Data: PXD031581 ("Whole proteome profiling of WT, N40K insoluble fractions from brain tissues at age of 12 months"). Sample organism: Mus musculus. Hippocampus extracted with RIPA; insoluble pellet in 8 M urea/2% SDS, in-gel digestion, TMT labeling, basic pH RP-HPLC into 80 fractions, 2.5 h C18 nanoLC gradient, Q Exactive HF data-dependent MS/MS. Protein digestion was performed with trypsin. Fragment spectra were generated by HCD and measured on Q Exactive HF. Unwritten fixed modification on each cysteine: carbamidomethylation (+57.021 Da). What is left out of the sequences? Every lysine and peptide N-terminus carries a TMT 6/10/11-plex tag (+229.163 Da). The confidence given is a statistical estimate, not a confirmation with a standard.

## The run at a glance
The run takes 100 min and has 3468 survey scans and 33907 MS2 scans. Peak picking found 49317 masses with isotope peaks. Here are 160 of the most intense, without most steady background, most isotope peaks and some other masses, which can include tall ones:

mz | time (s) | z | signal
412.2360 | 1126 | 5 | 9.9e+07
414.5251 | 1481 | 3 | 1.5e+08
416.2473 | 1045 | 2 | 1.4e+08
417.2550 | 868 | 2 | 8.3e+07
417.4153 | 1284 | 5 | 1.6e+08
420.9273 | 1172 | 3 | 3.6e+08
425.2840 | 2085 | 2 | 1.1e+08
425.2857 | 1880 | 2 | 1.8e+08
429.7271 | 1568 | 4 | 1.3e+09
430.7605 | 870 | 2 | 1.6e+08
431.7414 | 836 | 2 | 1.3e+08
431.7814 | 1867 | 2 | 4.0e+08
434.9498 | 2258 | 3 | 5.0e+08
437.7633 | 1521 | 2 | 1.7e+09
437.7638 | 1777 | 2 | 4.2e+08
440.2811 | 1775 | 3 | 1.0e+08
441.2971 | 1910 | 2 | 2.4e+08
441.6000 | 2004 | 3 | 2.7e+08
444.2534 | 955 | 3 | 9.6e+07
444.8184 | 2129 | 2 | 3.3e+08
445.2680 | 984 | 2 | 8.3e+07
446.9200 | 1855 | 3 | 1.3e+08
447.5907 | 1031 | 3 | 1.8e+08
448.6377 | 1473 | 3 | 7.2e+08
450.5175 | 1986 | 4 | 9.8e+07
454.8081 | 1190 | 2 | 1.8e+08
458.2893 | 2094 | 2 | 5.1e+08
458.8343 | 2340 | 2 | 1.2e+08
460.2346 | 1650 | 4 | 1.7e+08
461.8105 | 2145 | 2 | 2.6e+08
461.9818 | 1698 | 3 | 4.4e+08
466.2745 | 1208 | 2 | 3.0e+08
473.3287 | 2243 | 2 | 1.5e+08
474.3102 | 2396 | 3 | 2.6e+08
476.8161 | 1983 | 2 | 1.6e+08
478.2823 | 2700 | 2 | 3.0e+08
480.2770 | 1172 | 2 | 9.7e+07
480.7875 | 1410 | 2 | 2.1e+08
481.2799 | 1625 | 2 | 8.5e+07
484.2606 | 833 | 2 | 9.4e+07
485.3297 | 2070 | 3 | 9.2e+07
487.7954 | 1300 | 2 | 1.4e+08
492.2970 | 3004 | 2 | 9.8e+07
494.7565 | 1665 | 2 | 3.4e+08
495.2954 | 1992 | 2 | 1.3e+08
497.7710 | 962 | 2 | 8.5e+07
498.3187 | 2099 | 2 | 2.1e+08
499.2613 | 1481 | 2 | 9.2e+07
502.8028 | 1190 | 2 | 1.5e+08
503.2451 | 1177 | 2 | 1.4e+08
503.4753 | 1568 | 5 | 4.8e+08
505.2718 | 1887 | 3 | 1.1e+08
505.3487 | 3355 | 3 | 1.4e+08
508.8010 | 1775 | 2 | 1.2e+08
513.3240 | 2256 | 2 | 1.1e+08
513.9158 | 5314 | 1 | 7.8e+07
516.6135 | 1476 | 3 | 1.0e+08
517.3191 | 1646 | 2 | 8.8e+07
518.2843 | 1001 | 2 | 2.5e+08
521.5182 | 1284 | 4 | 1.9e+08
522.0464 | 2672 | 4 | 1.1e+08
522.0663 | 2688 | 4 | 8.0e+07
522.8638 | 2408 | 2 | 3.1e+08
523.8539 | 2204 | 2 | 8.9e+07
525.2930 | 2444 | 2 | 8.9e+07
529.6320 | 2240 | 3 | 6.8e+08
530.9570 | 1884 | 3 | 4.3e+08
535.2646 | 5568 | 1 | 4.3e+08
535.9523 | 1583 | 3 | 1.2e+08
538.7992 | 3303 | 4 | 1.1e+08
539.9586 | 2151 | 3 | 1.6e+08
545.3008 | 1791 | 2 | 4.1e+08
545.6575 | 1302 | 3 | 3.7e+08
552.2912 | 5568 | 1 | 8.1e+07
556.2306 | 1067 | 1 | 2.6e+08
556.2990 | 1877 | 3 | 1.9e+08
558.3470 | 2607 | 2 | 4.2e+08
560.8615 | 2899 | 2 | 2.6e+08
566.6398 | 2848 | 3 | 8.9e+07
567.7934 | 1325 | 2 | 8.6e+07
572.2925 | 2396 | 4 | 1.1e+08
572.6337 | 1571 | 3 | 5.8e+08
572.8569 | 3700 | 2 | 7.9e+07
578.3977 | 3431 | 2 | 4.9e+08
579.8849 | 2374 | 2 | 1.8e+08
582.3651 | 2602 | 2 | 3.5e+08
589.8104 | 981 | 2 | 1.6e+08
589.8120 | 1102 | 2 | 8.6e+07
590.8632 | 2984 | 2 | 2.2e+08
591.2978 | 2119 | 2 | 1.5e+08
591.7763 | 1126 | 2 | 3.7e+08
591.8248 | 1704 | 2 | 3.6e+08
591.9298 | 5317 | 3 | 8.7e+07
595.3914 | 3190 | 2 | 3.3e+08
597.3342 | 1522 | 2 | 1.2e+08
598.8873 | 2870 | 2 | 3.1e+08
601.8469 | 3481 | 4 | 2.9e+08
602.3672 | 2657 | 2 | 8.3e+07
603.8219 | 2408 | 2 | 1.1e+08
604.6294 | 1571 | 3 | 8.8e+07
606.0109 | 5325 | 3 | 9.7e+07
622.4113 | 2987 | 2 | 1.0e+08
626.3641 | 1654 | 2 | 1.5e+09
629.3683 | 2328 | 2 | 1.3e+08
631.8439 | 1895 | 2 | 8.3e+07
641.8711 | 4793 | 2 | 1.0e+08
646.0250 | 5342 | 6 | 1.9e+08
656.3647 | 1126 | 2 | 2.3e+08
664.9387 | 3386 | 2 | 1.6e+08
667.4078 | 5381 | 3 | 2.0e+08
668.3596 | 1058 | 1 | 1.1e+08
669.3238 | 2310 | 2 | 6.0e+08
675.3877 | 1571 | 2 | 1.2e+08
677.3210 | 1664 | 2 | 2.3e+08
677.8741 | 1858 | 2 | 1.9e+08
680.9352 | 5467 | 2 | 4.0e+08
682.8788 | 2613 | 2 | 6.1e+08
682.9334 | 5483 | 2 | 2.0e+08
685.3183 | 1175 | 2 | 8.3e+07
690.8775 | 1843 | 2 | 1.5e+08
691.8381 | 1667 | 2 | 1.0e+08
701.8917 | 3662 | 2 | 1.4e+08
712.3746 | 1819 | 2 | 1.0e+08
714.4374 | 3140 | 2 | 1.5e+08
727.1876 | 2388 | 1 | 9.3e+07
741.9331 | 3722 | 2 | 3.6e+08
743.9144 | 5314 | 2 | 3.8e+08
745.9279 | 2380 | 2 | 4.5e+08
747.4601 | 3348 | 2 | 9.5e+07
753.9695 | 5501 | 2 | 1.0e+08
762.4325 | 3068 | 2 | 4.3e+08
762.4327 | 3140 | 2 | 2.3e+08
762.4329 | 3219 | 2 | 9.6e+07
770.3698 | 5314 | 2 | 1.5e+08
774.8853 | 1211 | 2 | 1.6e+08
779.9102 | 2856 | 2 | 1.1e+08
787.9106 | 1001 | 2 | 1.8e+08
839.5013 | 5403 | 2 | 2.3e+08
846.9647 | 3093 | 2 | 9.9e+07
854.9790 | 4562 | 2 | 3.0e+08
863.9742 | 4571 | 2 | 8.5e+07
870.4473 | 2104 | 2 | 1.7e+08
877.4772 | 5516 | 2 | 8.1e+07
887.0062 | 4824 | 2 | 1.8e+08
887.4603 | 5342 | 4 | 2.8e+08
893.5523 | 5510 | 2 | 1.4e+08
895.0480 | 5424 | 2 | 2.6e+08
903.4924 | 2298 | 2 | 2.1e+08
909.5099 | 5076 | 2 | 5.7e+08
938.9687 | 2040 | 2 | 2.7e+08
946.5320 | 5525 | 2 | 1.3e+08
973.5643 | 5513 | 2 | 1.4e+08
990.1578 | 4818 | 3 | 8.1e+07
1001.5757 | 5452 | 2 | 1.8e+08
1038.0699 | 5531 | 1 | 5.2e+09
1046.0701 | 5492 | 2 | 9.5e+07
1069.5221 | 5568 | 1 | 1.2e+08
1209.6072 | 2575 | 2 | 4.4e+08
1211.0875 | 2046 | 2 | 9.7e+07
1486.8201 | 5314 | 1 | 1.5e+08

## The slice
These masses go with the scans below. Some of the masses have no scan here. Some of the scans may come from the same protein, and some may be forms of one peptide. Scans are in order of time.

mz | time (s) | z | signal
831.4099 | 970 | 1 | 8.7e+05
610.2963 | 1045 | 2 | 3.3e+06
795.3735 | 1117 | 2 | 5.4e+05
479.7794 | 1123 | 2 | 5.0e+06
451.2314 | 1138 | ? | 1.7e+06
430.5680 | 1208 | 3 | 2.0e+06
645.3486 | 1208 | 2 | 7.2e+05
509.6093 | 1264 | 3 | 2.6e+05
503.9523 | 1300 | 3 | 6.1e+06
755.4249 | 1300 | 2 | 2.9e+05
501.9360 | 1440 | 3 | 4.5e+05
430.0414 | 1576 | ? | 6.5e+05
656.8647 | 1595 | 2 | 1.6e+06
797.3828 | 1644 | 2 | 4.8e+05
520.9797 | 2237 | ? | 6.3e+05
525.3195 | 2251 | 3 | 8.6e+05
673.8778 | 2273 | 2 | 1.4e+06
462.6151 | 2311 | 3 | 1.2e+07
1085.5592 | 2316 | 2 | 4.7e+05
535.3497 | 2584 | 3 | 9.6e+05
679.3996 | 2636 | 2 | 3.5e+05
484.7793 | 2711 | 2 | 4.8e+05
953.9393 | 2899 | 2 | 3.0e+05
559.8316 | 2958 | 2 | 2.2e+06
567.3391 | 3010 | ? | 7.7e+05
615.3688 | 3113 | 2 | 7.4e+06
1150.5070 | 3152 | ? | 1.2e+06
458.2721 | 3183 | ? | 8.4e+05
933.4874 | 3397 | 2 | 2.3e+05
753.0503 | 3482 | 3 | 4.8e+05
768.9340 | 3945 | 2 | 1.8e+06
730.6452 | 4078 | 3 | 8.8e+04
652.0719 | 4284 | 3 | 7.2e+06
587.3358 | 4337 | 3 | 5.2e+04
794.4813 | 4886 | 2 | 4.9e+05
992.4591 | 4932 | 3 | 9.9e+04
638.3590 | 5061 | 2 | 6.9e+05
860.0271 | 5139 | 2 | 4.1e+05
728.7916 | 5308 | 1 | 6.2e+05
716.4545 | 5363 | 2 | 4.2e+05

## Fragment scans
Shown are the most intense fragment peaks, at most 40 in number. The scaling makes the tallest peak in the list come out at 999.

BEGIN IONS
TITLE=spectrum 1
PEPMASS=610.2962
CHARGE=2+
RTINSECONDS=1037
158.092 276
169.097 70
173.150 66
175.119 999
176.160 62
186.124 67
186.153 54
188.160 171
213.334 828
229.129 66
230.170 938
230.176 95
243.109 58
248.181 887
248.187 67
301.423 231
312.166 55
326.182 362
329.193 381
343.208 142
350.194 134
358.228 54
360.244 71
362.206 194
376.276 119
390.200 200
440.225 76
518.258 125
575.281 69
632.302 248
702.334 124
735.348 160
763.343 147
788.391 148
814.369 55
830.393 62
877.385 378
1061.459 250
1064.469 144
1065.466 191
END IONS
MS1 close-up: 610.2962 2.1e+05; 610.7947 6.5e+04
Interpretation: CQGGMNPAR
Est. probability: 99%
Annotated peaks: 158.092 (y1-NH3), 175.119 (y1), 229.129 (y4++), 230.170 (cleaved tag), 243.109 (int. QGG), 326.182 (y3-NH3), 343.208 (y3), 362.206 (a1), 390.200 (b1), 440.225 (y4-NH3), 518.258 (b2), 575.281 (b3), 632.302 (b4), 702.334 (y7), 735.348 (a5), 763.343 (b5), 830.393 (y8), 877.385 (b6)

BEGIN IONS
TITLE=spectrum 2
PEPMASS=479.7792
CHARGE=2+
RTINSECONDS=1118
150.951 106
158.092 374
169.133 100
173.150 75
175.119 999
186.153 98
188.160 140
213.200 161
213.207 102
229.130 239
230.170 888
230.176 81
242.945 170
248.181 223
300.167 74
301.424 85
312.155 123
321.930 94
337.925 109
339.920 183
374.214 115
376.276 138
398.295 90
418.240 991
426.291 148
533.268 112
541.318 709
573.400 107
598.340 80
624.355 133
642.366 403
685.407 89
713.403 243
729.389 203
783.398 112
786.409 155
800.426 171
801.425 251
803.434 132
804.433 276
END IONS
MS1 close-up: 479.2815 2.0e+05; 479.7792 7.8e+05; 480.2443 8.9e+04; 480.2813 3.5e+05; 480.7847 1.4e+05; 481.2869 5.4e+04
Interpretation: PVDTAAR
Est. probability: 98%
Annotated peaks: 158.092 (y1-NH3), 175.119 (y1), 229.130 (y2-NH3), 230.170 (cleaved tag), 300.167 (y3-NH3), 398.295 (a2), 418.240 (y4), 426.291 (b2), 533.268 (y5), 541.318 (b3), 624.355 (b4-H2O), 642.366 (b4), 685.407 (a5), 713.403 (b5)

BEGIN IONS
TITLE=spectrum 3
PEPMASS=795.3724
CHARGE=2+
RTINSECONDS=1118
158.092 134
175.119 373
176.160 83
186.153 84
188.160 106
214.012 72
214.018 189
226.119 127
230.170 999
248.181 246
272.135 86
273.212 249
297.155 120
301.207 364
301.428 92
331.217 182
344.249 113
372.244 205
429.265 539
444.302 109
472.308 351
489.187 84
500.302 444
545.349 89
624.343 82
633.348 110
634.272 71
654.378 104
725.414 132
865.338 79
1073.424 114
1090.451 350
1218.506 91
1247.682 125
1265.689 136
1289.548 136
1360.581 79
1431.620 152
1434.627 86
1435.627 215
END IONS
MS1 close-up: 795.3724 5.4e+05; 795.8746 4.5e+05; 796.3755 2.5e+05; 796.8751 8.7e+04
Interpretation: AAGAPGAACGAGCNR
Est. probability: 90%
Annotated peaks: 158.092 (y1-NH3), 175.119 (y1), 226.119 (int. GAP), 230.170 (cleaved tag), 272.135 (y2-NH3), 273.212 (a1), 297.155 (int. AGAP), 301.207 (b1), 344.249 (a2), 372.244 (b2), 429.265 (b3), 472.308 (a4), 489.187 (y4-NH3), 500.302 (b4), 634.272 (y6), 654.378 (b6), 725.414 (b7), 865.338 (y8), 1073.424 (y11-NH3), 1090.451 (y11), 1218.506 (y13), 1289.548 (y14)

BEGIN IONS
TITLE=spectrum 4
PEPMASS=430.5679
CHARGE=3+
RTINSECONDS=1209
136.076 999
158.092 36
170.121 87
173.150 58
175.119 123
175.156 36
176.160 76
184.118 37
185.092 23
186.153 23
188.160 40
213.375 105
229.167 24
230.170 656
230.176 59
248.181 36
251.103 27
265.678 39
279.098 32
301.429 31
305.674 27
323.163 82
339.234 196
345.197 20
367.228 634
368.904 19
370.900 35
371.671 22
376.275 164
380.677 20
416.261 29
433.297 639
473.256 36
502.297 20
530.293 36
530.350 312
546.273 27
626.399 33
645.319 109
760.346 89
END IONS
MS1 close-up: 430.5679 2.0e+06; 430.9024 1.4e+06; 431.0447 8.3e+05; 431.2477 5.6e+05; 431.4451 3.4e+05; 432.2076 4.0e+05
Interpretation: HYDDPGK
Est. probability: 99%
Annotated peaks: 136.076 (Y immonium), 184.118 (b1++), 230.170 (cleaved tag), 251.103 (int. YD-CO), 265.678 (y3++), 279.098 (int. YD), 323.163 (b3++), 339.234 (a1), 367.228 (b1), 371.671 (b4-H2O++), 376.275 (y1), 380.677 (b4++), 433.297 (y2), 502.297 (a2), 530.293 (b2), 530.350 (y3), 645.319 (b3), 760.346 (b4)

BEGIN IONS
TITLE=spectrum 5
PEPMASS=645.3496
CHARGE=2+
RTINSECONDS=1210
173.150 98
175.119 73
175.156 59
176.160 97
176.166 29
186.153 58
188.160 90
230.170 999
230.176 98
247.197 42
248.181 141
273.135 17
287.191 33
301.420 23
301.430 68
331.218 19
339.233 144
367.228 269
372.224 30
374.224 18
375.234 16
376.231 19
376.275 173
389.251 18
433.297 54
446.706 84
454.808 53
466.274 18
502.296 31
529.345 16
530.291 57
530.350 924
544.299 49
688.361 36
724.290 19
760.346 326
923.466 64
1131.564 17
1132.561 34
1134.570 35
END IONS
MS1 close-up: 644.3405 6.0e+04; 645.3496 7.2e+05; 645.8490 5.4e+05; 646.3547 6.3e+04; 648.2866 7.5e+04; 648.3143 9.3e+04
The same neutral mass as scan 4, in a different charge state and at about the same time. The peaks in common include scan 4's b1, b2, b4, y1, y2 and y3.
Interpretation: HYDDPGK
Est. probability: 98%
Annotated peaks: 230.170 (cleaved tag), 339.233 (a1), 367.228 (b1), 376.275 (y1), 433.297 (y2), 502.296 (a2), 530.291 (b2), 530.350 (y3), 760.346 (b4), 923.466 (y6)

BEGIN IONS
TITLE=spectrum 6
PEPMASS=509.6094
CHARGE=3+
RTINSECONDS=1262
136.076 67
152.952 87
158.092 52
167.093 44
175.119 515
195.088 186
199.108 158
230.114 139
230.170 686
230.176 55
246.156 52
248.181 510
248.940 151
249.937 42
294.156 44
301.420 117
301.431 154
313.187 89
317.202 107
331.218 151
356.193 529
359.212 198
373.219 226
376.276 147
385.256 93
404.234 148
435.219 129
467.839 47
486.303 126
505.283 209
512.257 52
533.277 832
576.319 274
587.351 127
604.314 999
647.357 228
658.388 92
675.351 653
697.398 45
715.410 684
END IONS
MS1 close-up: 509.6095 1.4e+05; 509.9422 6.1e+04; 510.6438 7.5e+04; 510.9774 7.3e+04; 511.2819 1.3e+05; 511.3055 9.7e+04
Interpretation: SSEAAHGATLPTR
Est. probability: 99%
Annotated peaks: 158.092 (y1-NH3), 167.093 (int. HG-CO), 175.119 (y1), 195.088 (int. HG), 199.108 (int. PT), 230.114 (int. GAT), 230.170 (cleaved tag), 317.202 (b1), 356.193 (y3-NH3), 373.219 (y3), 404.234 (b2), 435.219 (b7++), 486.303 (y4), 505.283 (a3), 512.257 (b9-H2O++), 533.277 (b3), 576.319 (a4), 587.351 (y5), 604.314 (b4), 647.357 (a5), 658.388 (y6), 675.351 (b5), 697.398 (y7-H2O), 715.410 (y7)

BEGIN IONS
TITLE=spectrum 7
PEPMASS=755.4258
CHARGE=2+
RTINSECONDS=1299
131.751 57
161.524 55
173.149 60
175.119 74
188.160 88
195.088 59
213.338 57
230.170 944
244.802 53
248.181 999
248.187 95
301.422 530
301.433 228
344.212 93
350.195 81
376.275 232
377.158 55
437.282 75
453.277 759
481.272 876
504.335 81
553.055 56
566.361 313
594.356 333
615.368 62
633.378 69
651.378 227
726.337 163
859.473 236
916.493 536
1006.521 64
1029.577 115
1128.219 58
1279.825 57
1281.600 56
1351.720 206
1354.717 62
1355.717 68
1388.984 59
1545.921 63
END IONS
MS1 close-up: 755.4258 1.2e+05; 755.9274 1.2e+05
Interpretation: GGHIGPEEQK
Est. probability: 99%
Annotated peaks: 195.088 (int. GH), 230.170 (cleaved tag), 344.212 (b2), 376.275 (y1), 453.277 (a3), 481.272 (b3), 504.335 (y2), 566.361 (a4), 594.356 (b4), 615.368 (y3-H2O), 633.378 (y3), 651.378 (b5), 859.473 (y5), 916.493 (y6), 1006.521 (b8), 1029.577 (y7)

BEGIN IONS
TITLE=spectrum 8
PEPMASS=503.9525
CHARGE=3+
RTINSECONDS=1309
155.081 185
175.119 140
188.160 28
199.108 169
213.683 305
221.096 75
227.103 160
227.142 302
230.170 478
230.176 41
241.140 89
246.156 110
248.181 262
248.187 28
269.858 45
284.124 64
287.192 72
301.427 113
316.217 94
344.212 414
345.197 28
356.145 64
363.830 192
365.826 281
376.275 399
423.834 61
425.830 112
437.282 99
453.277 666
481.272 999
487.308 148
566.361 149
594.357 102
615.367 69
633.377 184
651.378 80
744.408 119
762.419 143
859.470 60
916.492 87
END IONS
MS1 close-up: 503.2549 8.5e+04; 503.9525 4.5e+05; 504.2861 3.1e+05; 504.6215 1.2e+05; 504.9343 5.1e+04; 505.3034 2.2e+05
The same neutral mass as scan 7, in a different charge state and at about the same time. The peaks in common include that scan's b2, b3, b4, b5, y1, y3, y5 and y6.
Interpretation: GGHIGPEEQK
Est. probability: 99%
Annotated peaks: 155.081 (int. GP), 199.108 (int. PE-CO), 227.103 (int. PE), 230.170 (cleaved tag), 241.140 (b3++), 284.124 (int. GPE), 287.192 (b1), 316.217 (a2), 344.212 (b2), 356.145 (int. PEE), 376.275 (y1), 453.277 (a3), 481.272 (b3), 487.308 (y2-NH3), 566.361 (a4), 594.357 (b4), 615.367 (y3-H2O), 633.377 (y3), 651.378 (b5), 744.408 (y4-H2O), 762.419 (y4), 859.470 (y5), 916.492 (y6)

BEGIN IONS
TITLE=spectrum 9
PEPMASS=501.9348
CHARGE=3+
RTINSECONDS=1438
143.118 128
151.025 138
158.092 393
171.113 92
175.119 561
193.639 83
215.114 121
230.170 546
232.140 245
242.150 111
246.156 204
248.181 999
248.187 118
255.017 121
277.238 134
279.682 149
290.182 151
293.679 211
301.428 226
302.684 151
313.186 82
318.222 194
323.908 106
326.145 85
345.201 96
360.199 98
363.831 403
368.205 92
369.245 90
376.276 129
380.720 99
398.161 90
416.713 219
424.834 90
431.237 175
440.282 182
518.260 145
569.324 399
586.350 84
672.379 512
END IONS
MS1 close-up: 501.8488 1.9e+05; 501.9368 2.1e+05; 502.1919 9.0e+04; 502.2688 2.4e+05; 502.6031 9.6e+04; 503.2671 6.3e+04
Interpretation: RAEMN(deam)GLAAQGR
Est. probability: 98%
Annotated peaks: 158.092 (y1-NH3), 175.119 (y1), 193.639 (b1++), 215.114 (y2-NH3), 230.170 (cleaved tag), 232.140 (y2), 242.150 (int. GLA), 293.679 (b3++), 313.186 (int. GLAA), 360.199 (y3), 416.713 (b5++), 431.237 (y4), 440.282 (b2-NH3), 569.324 (b3-NH3), 586.350 (b3), 672.379 (y7)

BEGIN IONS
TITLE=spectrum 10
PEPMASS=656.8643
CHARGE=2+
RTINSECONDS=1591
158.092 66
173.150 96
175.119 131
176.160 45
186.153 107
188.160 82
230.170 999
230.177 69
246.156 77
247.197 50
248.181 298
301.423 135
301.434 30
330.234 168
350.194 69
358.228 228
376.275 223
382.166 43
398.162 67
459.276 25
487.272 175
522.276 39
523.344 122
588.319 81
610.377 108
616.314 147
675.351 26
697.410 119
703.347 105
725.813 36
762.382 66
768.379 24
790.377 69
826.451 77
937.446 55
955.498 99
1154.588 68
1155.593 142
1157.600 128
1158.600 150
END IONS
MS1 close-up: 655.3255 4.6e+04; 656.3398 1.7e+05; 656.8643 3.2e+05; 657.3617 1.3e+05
Interpretation: QEESSFK
Est. probability: 99%
Annotated peaks: 230.170 (cleaved tag), 330.234 (a1), 358.228 (b1), 376.275 (y1), 459.276 (a2), 487.272 (b2), 523.344 (y2), 588.319 (a3), 610.377 (y3), 616.314 (b3), 675.351 (a4), 697.410 (y4), 703.347 (b4), 762.382 (a5), 790.377 (b5), 826.451 (y5), 937.446 (b6), 955.498 (y6)

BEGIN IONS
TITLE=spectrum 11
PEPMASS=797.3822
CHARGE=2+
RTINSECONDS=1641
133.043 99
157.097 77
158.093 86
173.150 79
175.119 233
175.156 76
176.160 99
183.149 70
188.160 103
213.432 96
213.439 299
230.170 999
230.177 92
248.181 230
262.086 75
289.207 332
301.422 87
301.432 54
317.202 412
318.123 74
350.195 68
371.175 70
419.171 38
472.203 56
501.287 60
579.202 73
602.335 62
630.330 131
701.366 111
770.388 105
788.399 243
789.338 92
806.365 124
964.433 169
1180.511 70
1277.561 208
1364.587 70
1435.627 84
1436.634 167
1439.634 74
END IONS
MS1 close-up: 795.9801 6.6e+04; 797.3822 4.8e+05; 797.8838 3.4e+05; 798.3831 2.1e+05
Interpretation: SPSEASPICTCR
Est. probability: 99%
Annotated peaks: 133.043 (C(cam) immonium), 158.093 (y1-NH3), 175.119 (y1), 230.170 (cleaved tag), 262.086 (int. CT), 289.207 (a1), 317.202 (b1), 318.123 (y2-NH3), 371.175 (int. PIC), 419.171 (y3-NH3), 472.203 (int. PSEAS), 501.287 (b3), 579.202 (y4-NH3), 602.335 (a4), 630.330 (b4), 701.366 (b5), 770.388 (b6-H2O), 788.399 (b6), 789.338 (y6-NH3), 806.365 (y6), 964.433 (y8), 1180.511 (y10), 1277.561 (y11)

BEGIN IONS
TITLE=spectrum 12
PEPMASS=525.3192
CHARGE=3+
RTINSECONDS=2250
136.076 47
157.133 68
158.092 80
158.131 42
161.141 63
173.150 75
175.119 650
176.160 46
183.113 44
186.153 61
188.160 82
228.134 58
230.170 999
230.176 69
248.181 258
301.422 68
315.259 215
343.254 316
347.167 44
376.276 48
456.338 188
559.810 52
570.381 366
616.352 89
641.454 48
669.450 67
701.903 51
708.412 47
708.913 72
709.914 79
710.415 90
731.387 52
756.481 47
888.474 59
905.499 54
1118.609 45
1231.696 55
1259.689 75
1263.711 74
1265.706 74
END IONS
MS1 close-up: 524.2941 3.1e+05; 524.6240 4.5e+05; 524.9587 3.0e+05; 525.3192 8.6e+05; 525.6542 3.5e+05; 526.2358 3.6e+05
Interpretation: ILNVSNKGDR
Est. probability: 99%
Annotated peaks: 158.092 (y1-NH3), 175.119 (y1), 228.134 (int. LN), 230.170 (cleaved tag), 315.259 (a1), 343.254 (b1), 347.167 (y3), 456.338 (b2), 559.810 (y8++), 570.381 (b3), 616.352 (y9++), 641.454 (a4), 669.450 (b4), 756.481 (b5), 888.474 (y6-NH3), 905.499 (y6), 1118.609 (y8), 1231.696 (y9)

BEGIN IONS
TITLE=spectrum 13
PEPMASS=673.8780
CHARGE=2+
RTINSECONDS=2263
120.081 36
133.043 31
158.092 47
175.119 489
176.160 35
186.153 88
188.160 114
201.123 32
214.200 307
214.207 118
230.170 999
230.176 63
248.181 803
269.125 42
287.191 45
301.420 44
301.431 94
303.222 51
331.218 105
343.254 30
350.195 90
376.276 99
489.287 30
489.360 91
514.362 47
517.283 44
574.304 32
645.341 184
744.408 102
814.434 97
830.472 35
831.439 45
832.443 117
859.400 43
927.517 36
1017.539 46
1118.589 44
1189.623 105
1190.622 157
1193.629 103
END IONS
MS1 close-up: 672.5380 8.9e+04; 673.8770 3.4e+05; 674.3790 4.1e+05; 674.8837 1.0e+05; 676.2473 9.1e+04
Interpretation: TGEGAVSLVER
Est. probability: 99%
Annotated peaks: 158.092 (y1-NH3), 175.119 (y1), 230.170 (cleaved tag), 303.222 (a1), 331.218 (b1), 489.287 (a3), 517.283 (b3), 574.304 (b4), 645.341 (b5), 744.408 (b6), 830.472 (y8), 831.439 (b7)

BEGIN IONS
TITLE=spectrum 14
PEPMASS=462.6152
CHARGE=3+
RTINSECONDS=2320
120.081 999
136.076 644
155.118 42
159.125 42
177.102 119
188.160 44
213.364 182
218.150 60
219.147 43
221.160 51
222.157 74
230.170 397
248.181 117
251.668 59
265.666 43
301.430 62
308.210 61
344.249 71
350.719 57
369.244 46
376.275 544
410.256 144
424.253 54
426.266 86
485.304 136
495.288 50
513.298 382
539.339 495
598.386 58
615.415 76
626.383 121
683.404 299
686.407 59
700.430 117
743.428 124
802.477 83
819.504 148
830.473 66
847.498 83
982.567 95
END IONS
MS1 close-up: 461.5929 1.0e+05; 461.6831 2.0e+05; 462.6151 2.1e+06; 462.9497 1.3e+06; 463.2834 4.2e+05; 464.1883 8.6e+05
Interpretation: RGSLGFYK
Est. probability: 99%
Annotated peaks: 120.081 (F immonium), 136.076 (Y immonium), 230.170 (cleaved tag), 265.666 (b3++), 350.719 (b5++), 376.275 (y1), 424.253 (b6++), 426.266 (b2-NH3), 513.298 (b3-NH3), 539.339 (y2), 626.383 (b4-NH3), 683.404 (b5-NH3), 686.407 (y3), 700.430 (b5), 743.428 (y4), 819.504 (a6), 830.473 (b6-NH3), 847.498 (b6)

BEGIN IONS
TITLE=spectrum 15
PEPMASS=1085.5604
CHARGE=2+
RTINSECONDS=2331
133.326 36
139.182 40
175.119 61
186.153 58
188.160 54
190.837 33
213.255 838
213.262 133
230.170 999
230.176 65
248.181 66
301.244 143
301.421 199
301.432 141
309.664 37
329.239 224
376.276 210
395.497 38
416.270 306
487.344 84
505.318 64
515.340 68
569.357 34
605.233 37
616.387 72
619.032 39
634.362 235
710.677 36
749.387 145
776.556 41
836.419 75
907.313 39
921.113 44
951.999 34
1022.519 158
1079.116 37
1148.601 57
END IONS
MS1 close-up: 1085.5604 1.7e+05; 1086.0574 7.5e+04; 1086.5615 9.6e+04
Interpretation: VSVTTNTTDSVSDEEK
Est. probability: 99%
Annotated peaks: 230.170 (cleaved tag), 301.244 (a1), 329.239 (b1), 376.276 (y1), 416.270 (b2), 487.344 (a3), 505.318 (y2), 515.340 (b3), 616.387 (b4), 634.362 (y3), 749.387 (y4), 836.419 (y5), 1022.519 (y7), 1148.601 (b9)

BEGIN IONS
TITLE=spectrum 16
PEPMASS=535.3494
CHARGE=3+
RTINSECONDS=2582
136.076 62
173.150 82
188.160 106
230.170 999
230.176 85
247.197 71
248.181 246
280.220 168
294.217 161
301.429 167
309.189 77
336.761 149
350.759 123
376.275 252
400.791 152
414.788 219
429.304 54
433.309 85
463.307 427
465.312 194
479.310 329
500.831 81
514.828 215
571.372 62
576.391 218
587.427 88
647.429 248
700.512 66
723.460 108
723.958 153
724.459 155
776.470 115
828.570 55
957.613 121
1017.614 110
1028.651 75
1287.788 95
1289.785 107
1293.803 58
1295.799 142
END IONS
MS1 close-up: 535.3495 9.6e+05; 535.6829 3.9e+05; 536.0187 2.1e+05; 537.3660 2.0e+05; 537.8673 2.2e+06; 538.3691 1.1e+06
Interpretation: KLQEALSK
Est. probability: 99%
Annotated peaks: 230.170 (cleaved tag), 294.217 (b1++), 350.759 (b2++), 376.275 (y1), 414.788 (b3++), 463.307 (y2), 479.310 (b4++), 514.828 (b5++), 571.372 (b6++), 576.391 (y3), 587.427 (b1), 647.429 (y4), 700.512 (b2), 776.470 (y5), 828.570 (b3), 957.613 (b4), 1017.614 (y7), 1028.651 (b5)

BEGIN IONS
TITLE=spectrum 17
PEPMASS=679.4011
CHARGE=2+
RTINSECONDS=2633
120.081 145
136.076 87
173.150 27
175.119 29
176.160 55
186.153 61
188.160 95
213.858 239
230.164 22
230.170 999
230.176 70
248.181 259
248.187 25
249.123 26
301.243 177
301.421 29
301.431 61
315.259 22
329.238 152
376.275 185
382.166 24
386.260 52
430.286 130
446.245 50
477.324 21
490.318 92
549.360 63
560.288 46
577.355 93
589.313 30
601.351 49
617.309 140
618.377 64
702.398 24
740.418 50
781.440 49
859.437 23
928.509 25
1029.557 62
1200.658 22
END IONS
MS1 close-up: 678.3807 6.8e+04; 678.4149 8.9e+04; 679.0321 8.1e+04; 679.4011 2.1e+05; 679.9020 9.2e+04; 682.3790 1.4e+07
Interpretation: VTFYQNK
Est. probability: 99%
Annotated peaks: 120.081 (F immonium), 136.076 (Y immonium), 230.170 (cleaved tag), 301.243 (a1), 329.238 (b1), 376.275 (y1), 430.286 (b2), 490.318 (y2), 549.360 (a3), 577.355 (b3), 601.351 (y3-NH3), 618.377 (y3), 740.418 (b4), 781.440 (y4), 928.509 (y5), 1029.557 (y6)

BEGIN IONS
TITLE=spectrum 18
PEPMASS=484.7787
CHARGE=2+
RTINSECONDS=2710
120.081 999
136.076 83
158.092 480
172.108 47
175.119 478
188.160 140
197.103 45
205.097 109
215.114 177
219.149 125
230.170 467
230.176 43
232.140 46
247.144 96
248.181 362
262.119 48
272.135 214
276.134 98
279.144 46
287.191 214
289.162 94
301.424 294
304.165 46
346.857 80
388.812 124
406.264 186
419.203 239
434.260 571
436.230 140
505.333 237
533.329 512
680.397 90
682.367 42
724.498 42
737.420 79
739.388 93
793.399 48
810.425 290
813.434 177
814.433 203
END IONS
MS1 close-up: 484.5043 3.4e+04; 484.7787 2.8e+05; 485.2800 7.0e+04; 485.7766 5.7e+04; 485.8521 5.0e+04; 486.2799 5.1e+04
Interpretation: GFVFGGR
Est. probability: 99%
Annotated peaks: 120.081 (F immonium), 158.092 (y1-NH3), 175.119 (y1), 205.097 (int. FG), 215.114 (y2-NH3), 219.149 (int. FV-CO), 230.170 (cleaved tag), 232.140 (y2), 247.144 (int. FV), 262.119 (int. FGG), 272.135 (y3-NH3), 287.191 (b1), 289.162 (y3), 304.165 (int. VFG), 406.264 (a2), 419.203 (y4-NH3), 434.260 (b2), 436.230 (y4), 505.333 (a3), 533.329 (b3), 680.397 (b4), 682.367 (y6), 737.420 (b5)

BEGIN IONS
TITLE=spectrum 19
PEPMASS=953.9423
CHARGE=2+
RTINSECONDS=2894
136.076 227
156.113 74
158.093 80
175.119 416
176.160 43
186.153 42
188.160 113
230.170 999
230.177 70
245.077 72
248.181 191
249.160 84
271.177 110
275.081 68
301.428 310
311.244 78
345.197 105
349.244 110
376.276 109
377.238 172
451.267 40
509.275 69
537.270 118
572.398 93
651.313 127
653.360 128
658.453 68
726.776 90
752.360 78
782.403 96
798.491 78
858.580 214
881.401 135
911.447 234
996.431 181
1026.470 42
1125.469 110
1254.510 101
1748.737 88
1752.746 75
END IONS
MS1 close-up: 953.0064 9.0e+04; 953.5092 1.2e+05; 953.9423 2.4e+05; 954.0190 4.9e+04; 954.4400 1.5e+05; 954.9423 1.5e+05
Interpretation: FCNTEDEETTYLR
Est. probability: 99%
Annotated peaks: 136.076 (Y immonium), 158.093 (y1-NH3), 175.119 (y1), 230.170 (cleaved tag), 245.077 (int. ED), 271.177 (y2-NH3), 275.081 (int. CN), 349.244 (a1), 377.238 (b1), 451.267 (y3), 509.275 (a2), 537.270 (b2), 651.313 (b3), 653.360 (y5), 752.360 (b4), 782.403 (y6), 881.401 (b5), 911.447 (y7), 996.431 (b6), 1026.470 (y8), 1125.469 (b7), 1254.510 (b8)

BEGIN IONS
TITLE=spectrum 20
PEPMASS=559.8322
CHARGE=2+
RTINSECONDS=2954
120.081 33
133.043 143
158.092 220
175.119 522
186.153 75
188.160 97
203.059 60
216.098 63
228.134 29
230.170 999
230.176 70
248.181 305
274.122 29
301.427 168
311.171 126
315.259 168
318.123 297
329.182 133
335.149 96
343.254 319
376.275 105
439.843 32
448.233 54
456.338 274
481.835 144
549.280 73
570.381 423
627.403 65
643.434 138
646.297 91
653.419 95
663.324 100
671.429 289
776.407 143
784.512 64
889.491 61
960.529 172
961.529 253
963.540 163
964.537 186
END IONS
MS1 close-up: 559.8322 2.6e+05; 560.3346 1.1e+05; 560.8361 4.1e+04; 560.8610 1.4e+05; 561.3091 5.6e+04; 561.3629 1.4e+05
Interpretation: LLNTLCR
Est. probability: 90%
Also possible: ILNTLCR (confidence 10%)
Annotated peaks for the leading candidate: 133.043 (C(cam) immonium), 158.092 (y1-NH3), 175.119 (y1), 216.098 (int. NT), 228.134 (int. LN), 230.170 (cleaved tag), 274.122 (int. LC), 311.171 (int. LNT-H2O), 315.259 (a1), 318.123 (y2-NH3), 329.182 (int. LNT), 335.149 (y2), 343.254 (b1), 448.233 (y3), 456.338 (b2), 549.280 (y4), 570.381 (b3), 643.434 (a4), 646.297 (y5-NH3), 653.419 (b4-H2O), 663.324 (y5), 671.429 (b4), 776.407 (y6), 784.512 (b5)

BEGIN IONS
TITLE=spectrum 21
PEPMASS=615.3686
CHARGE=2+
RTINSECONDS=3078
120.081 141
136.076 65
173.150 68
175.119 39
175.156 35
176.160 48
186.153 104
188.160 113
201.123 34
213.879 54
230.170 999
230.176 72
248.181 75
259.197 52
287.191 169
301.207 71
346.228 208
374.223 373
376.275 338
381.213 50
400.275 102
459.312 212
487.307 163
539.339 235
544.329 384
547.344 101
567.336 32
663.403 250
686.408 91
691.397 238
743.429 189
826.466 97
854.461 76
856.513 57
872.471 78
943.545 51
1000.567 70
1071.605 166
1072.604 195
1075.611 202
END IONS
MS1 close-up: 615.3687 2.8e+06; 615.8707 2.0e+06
Compared with scan 14, the neutral mass is about 156.10 Da lighter. The peaks in common include scan 14's y1, y2, y3 and y4. Moved by the same mass: that scan's b5 to 544.329 (b4 here), b6 to 691.397 (b5 here).
Interpretation: GSLGFYK
Est. probability: 99%
Annotated peaks: 120.081 (F immonium), 136.076 (Y immonium), 201.123 (int. SL), 230.170 (cleaved tag), 259.197 (a1), 287.191 (b1), 346.228 (a2), 374.223 (b2), 376.275 (y1), 459.312 (a3), 487.307 (b3), 539.339 (y2), 544.329 (b4), 663.403 (a5), 686.408 (y3), 691.397 (b5), 743.429 (y4), 826.466 (a6), 854.461 (b6), 856.513 (y5), 943.545 (y6)

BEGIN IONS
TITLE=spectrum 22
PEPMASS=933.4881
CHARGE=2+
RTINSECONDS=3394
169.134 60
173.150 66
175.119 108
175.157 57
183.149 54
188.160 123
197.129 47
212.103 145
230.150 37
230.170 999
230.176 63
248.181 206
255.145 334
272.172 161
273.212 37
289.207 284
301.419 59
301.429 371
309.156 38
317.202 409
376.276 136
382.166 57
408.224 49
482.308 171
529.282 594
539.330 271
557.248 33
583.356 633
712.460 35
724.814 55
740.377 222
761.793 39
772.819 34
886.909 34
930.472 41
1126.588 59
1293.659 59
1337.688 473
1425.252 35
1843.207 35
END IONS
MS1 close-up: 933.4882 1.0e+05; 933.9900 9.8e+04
Interpretation: SPDPNPVMTDTPIPR
Est. probability: 99%
Annotated peaks: 169.134 (int. PV-CO), 175.119 (y1), 197.129 (int. PV), 212.103 (int. PN), 230.170 (cleaved tag), 255.145 (y2-NH3), 272.172 (y2), 289.207 (a1), 309.156 (int. PNP), 317.202 (b1), 408.224 (int. PNPV), 482.308 (y4), 529.282 (b3), 583.356 (y5), 740.377 (b5), 930.472 (y8), 1126.588 (y10), 1337.688 (y12)

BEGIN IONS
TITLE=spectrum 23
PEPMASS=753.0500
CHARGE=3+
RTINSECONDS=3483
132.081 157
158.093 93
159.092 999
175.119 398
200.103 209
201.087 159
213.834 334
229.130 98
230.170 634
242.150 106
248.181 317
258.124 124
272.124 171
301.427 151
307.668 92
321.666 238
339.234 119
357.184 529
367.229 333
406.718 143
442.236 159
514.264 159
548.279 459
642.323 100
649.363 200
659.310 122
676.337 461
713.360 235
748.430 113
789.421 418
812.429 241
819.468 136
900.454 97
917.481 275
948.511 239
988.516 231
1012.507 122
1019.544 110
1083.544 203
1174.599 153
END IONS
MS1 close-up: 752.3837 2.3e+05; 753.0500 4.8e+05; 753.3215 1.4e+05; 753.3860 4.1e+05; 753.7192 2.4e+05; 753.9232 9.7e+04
Interpretation: HM(ox)QAVAEAWAQLQGSSAAR
Est. probability: 99%
Annotated peaks: 158.093 (y1-NH3), 159.092 (W immonium), 175.119 (y1), 200.103 (int. QA), 201.087 (int. AE), 229.130 (y2-NH3), 230.170 (cleaved tag), 242.150 (int. QL), 258.124 (int. AW), 272.124 (int. AEA), 321.666 (b3++), 339.234 (a1), 357.184 (b4++), 367.229 (b1), 406.718 (b5++), 442.236 (b6++), 514.264 (b2), 548.279 (y6), 642.323 (b3), 649.363 (b4-CH4SO), 659.310 (y7-NH3), 676.337 (y7), 713.360 (b4), 748.430 (b5-CH4SO), 789.421 (y8), 812.429 (b5), 819.468 (b6-CH4SO), 900.454 (y9-NH3), 917.481 (y9), 948.511 (b7-CH4SO), 988.516 (y10), 1012.507 (b7), 1019.544 (b8-CH4SO), 1083.544 (b8), 1174.599 (y11)

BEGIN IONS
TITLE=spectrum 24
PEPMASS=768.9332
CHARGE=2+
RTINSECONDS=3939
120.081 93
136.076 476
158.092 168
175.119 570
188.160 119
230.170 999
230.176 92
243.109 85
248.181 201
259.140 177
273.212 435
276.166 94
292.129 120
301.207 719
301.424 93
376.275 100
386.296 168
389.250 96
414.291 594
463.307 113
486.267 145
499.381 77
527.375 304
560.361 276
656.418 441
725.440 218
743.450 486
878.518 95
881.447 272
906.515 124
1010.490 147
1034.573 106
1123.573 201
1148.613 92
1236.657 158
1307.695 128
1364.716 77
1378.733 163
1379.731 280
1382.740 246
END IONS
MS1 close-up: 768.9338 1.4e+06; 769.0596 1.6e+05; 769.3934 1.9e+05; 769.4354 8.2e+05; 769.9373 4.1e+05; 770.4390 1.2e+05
Interpretation: ALIESYQNLTR
Est. probability: 99%
Annotated peaks: 136.076 (Y immonium), 158.092 (y1-NH3), 175.119 (y1), 230.170 (cleaved tag), 243.109 (int. QN), 259.140 (y2-NH3), 273.212 (a1), 276.166 (y2), 292.129 (int. YQ), 301.207 (b1), 386.296 (a2), 389.250 (y3), 414.291 (b2), 486.267 (y4-NH3), 499.381 (a3), 527.375 (b3), 656.418 (b4), 725.440 (b5-H2O), 743.450 (b5), 878.518 (a6), 881.447 (y7), 906.515 (b6), 1010.490 (y8), 1034.573 (b7), 1123.573 (y9), 1148.613 (b8), 1236.657 (y10)

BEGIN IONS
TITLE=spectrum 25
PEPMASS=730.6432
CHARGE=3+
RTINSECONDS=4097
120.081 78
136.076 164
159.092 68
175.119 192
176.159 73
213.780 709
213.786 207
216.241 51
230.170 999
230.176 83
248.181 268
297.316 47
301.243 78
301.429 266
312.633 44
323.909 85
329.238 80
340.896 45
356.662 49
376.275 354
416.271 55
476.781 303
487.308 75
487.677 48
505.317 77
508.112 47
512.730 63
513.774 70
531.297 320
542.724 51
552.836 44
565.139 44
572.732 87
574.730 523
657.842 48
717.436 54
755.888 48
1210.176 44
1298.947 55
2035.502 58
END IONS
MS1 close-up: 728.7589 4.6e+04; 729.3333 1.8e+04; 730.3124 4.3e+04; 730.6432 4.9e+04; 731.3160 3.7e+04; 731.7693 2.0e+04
Interpretation: no confident match

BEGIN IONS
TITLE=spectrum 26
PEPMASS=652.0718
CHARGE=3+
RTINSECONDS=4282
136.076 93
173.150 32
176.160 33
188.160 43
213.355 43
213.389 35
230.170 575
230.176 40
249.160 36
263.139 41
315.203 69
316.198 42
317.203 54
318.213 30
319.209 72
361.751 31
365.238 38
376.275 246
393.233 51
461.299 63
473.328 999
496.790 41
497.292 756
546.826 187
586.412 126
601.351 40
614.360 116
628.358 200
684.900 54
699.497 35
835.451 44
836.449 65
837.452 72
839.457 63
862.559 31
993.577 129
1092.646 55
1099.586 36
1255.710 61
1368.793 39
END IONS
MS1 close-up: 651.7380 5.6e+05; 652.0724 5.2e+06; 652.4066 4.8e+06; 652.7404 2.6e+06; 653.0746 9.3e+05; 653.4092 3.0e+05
Interpretation: YKQDVYLLPK
Est. probability: 99%
Annotated peaks: 136.076 (Y immonium), 230.170 (cleaved tag), 263.139 (int. VY), 365.238 (a1), 376.275 (y1), 393.233 (b1), 473.328 (y2), 497.292 (b4++), 546.826 (b5++), 586.412 (y3), 601.351 (int. KQD), 628.358 (b6++), 684.900 (b7++), 699.497 (y4), 862.559 (y5), 993.577 (b4), 1092.646 (b5), 1255.710 (b6), 1368.793 (b7)

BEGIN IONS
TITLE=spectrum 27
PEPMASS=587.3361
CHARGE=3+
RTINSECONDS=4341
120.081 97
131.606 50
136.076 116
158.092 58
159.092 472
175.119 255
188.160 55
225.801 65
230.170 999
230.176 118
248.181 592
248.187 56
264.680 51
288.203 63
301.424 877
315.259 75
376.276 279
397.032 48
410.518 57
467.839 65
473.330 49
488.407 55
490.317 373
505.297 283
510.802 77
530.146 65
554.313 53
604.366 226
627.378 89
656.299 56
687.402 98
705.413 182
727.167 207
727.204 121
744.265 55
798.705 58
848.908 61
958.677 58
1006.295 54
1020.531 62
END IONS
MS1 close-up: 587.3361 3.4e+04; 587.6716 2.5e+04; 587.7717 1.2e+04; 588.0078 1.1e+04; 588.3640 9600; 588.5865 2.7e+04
Interpretation: FQVTWELHNK
Est. probability: 99%
Annotated peaks: 120.081 (F immonium), 159.092 (W immonium), 230.170 (cleaved tag), 376.276 (y1), 490.317 (y2), 505.297 (b2), 604.366 (b3), 627.378 (y3), 687.402 (b4-H2O), 705.413 (b4), 1020.531 (b6)

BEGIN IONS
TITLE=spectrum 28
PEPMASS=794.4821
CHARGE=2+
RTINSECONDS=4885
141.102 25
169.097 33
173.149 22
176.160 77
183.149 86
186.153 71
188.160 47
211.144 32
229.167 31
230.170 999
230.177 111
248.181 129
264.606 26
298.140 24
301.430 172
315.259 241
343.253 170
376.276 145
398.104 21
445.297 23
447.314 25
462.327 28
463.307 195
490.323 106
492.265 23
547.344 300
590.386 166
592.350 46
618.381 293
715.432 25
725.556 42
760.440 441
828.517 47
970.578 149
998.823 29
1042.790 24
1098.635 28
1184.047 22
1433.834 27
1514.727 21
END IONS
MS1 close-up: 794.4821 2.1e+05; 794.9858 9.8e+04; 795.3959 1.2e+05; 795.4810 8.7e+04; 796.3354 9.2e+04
Interpretation: IFGAPLPAESK
Est. probability: 99%
Annotated peaks: 141.102 (int. AP-CO), 169.097 (int. AP), 183.149 (int. PL-CO), 211.144 (int. PL), 230.170 (cleaved tag), 298.140 (int. PAE), 315.259 (a1), 343.253 (b1), 376.276 (y1), 445.297 (y2-H2O), 462.327 (a2), 463.307 (y2), 490.323 (b2), 547.344 (b3), 590.386 (a4), 592.350 (y3), 618.381 (b4), 715.432 (b5), 760.440 (y5), 828.517 (b6), 970.578 (y7), 1098.635 (y9)

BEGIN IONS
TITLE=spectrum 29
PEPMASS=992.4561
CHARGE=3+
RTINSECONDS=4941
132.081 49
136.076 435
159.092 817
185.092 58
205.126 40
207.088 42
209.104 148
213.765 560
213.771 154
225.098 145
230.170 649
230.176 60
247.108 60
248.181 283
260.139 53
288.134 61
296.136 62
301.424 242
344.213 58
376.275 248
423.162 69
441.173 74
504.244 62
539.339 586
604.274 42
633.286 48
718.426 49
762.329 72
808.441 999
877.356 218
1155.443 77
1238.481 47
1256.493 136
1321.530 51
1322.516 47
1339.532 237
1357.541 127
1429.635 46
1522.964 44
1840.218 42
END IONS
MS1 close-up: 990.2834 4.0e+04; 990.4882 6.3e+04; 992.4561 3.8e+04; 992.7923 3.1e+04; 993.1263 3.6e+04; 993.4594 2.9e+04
Interpretation: NCEEDDYTTWLAHSTDPGDYK
Est. probability: 99%
Annotated peaks: 136.076 (Y immonium), 159.092 (W immonium), 207.088 (int. HS-H2O), 209.104 (int. AH), 225.098 (int. HS), 230.170 (cleaved tag), 260.139 (int. TW-CO), 288.134 (int. TW), 296.136 (int. AHS), 344.213 (b1), 376.275 (y1), 441.173 (int. HSTD), 504.244 (b2), 539.339 (y2), 633.286 (b3), 762.329 (b4), 808.441 (y5), 877.356 (b5), 1155.443 (b7), 1238.481 (b8-H2O), 1256.493 (b8), 1339.532 (b9-H2O), 1357.541 (b9)

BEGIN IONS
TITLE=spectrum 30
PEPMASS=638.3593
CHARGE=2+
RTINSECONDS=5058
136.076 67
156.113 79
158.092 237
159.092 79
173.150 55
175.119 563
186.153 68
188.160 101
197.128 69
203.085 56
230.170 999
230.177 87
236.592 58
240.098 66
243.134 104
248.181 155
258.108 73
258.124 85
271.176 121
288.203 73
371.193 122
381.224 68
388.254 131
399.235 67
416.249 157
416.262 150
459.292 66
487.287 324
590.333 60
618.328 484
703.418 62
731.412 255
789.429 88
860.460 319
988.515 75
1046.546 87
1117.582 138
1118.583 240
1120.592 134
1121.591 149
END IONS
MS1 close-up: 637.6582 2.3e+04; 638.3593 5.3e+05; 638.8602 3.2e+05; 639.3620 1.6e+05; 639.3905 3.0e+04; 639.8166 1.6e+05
Interpretation: WAMLEQIR
Est. probability: 99%
Annotated peaks: 158.092 (y1-NH3), 159.092 (W immonium), 175.119 (y1), 203.085 (int. AM), 230.170 (cleaved tag), 240.098 (int. EQ-H2O), 243.134 (int. LE), 258.108 (int. EQ), 271.176 (y2-NH3), 288.203 (y2), 371.193 (int. LEQ), 388.254 (a1), 399.235 (y3-NH3), 416.249 (b1), 416.262 (y3), 459.292 (a2), 487.287 (b2), 590.333 (a3), 618.328 (b3), 703.418 (a4), 731.412 (b4), 789.429 (y6), 860.460 (b5), 988.515 (b6)

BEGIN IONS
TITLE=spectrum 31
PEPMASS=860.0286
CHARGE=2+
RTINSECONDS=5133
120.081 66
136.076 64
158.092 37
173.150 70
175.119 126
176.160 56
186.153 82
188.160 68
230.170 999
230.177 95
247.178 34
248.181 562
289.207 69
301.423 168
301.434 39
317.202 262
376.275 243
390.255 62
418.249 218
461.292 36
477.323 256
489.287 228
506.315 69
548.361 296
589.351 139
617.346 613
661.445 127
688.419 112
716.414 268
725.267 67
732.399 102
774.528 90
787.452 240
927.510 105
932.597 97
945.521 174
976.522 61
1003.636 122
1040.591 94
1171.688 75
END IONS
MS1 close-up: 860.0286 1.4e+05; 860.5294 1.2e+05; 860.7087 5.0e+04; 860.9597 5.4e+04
Interpretation: STAQVAASLLATK
Est. probability: 99%
Annotated peaks: 230.170 (cleaved tag), 289.207 (a1), 317.202 (b1), 376.275 (y1), 390.255 (a2), 418.249 (b2), 461.292 (a3), 477.323 (y2), 489.287 (b3), 548.361 (y3), 589.351 (a4), 617.346 (b4), 661.445 (y4), 688.419 (a5), 716.414 (b5), 774.528 (y5), 787.452 (b6), 927.510 (b8-H2O), 932.597 (y7), 945.521 (b8), 1003.636 (y8), 1040.591 (b9-H2O), 1171.688 (b10)

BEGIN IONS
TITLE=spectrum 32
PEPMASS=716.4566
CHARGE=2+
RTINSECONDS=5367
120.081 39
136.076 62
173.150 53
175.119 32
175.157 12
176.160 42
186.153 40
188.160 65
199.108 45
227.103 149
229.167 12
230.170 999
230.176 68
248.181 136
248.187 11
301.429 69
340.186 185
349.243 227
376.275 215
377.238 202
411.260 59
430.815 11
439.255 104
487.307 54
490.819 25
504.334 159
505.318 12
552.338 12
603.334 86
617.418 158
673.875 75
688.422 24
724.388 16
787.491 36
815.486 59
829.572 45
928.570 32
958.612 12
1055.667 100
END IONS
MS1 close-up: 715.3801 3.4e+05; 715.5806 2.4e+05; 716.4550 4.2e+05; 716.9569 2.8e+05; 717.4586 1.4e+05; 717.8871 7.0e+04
Interpretation: FPELVIQK
Est. probability: 99%
Annotated peaks: 120.081 (F immonium), 230.170 (cleaved tag), 340.186 (int. PEL), 349.243 (a1), 376.275 (y1), 377.238 (b1), 439.255 (int. PELV), 487.307 (y2-NH3), 504.334 (y2), 552.338 (int. PELVI), 603.334 (b3), 617.418 (y3), 787.491 (a5), 815.486 (b5), 829.572 (y5), 928.570 (b6), 958.612 (y6), 1055.667 (y7)

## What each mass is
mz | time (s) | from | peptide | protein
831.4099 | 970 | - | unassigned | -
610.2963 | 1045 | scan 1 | CQGGMNPAR | Sort1
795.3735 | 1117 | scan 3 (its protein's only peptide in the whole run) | AAGAPGAACGAGCNR | Ppp1r3d (rests on one peptide)
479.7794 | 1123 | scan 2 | PVDTAAR | Eif4b
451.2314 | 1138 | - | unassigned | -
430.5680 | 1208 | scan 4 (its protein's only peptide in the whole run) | HYDDPGK | Foxg1 (rests on one peptide)
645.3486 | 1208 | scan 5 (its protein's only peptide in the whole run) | HYDDPGK | Foxg1 (rests on one peptide)
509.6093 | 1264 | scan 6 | SSEAAHGATLPTR | Sptbn2
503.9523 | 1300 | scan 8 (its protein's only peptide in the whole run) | GGHIGPEEQK | Rin1 (rests on one peptide)
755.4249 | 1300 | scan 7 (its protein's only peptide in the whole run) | GGHIGPEEQK | Rin1 (rests on one peptide)
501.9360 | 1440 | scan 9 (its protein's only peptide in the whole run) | RAEMN(deam)GLAAQGR | Aldoc (rests on one peptide)
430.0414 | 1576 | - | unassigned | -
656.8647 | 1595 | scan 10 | QEESSFK | Wnk1
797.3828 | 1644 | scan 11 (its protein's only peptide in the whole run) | SPSEASPICTCR | Ephb1 (rests on one peptide)
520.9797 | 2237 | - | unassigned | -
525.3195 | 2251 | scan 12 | ILNVSNKGDR | Wnk1
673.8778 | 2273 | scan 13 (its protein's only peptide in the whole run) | TGEGAVSLVER | Anapc5 (rests on one peptide)
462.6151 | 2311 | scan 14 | RGSLGFYK | Sptbn2
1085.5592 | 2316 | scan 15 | VSVTTNTTDSVSDEEK | Birc6
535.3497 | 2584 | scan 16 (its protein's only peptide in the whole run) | KLQEALSK | Secisbp2l (rests on one peptide)
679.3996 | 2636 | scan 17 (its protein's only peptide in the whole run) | VTFYQNK | Fastkd5 (rests on one peptide)
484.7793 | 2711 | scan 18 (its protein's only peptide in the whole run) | GFVFGGR | Klhdc2 (rests on one peptide)
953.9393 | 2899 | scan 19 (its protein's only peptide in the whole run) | FCNTEDEETTYLR | Steep1 (rests on one peptide)
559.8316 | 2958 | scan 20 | LLNTLCR | Birc6 (or a close relative)
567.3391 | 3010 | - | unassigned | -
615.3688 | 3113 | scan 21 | GSLGFYK | Sptbn2
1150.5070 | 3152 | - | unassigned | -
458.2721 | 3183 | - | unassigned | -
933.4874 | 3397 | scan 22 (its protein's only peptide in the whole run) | SPDPNPVMTDTPIPR | Neo1 (rests on one peptide)
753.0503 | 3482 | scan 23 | HM(ox)QAVAEAWAQLQGSSAAR | Sptbn2
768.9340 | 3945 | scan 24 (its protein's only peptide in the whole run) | ALIESYQNLTR | Abi1 (rests on one peptide)
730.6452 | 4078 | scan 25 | unassigned | -
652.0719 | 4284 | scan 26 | YKQDVYLLPK | Ahcyl1 (or a close relative)
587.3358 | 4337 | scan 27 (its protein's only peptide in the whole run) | FQVTWELHNK | Fam193a (rests on one peptide)
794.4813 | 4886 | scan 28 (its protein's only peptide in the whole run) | IFGAPLPAESK | Abt1 (rests on one peptide)
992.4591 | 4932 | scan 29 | NCEEDDYTTWLAHSTDPGDYK | Sort1
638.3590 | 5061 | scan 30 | WAMLEQIR | Birc6
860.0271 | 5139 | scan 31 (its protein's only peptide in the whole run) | STAQVAASLLATK | Cdkn2aip (rests on one peptide)
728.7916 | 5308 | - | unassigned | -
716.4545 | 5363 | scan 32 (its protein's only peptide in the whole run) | FPELVIQK | Pcdh17 (rests on one peptide)

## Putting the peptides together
- Scans 1 and 29: 2 peptides of Sortilin (Sort1, Q6PHU5). These scans cover residues 609-629 and 721-729 of its 825 residues.
- Scans 6, 14, 21 and 23: 4 peptides of Spectrin beta chain (Sptbn2, Q68FG2). These scans cover residues 1881-1899, 2199-2211 and 2252-2259 of its 2388 residues.
- Scans 10 and 12: 2 peptides of Serine/threonine-protein kinase WNK1 (Wnk1, P83741). These scans cover residues 584-590 and 1117-1126 of its 2377 residues.
- Scans 15, 20 and 30: 3 peptides of Dual E2 ubiquitin-conjugating enzyme/E3 ubiquitin-protein ligase BIRC6 (Birc6, O88738). These scans cover residues 1336-1342, 2967-2982 and 4763-4770 of its 4882 residues. 1 of the peptides could also come from a close relative.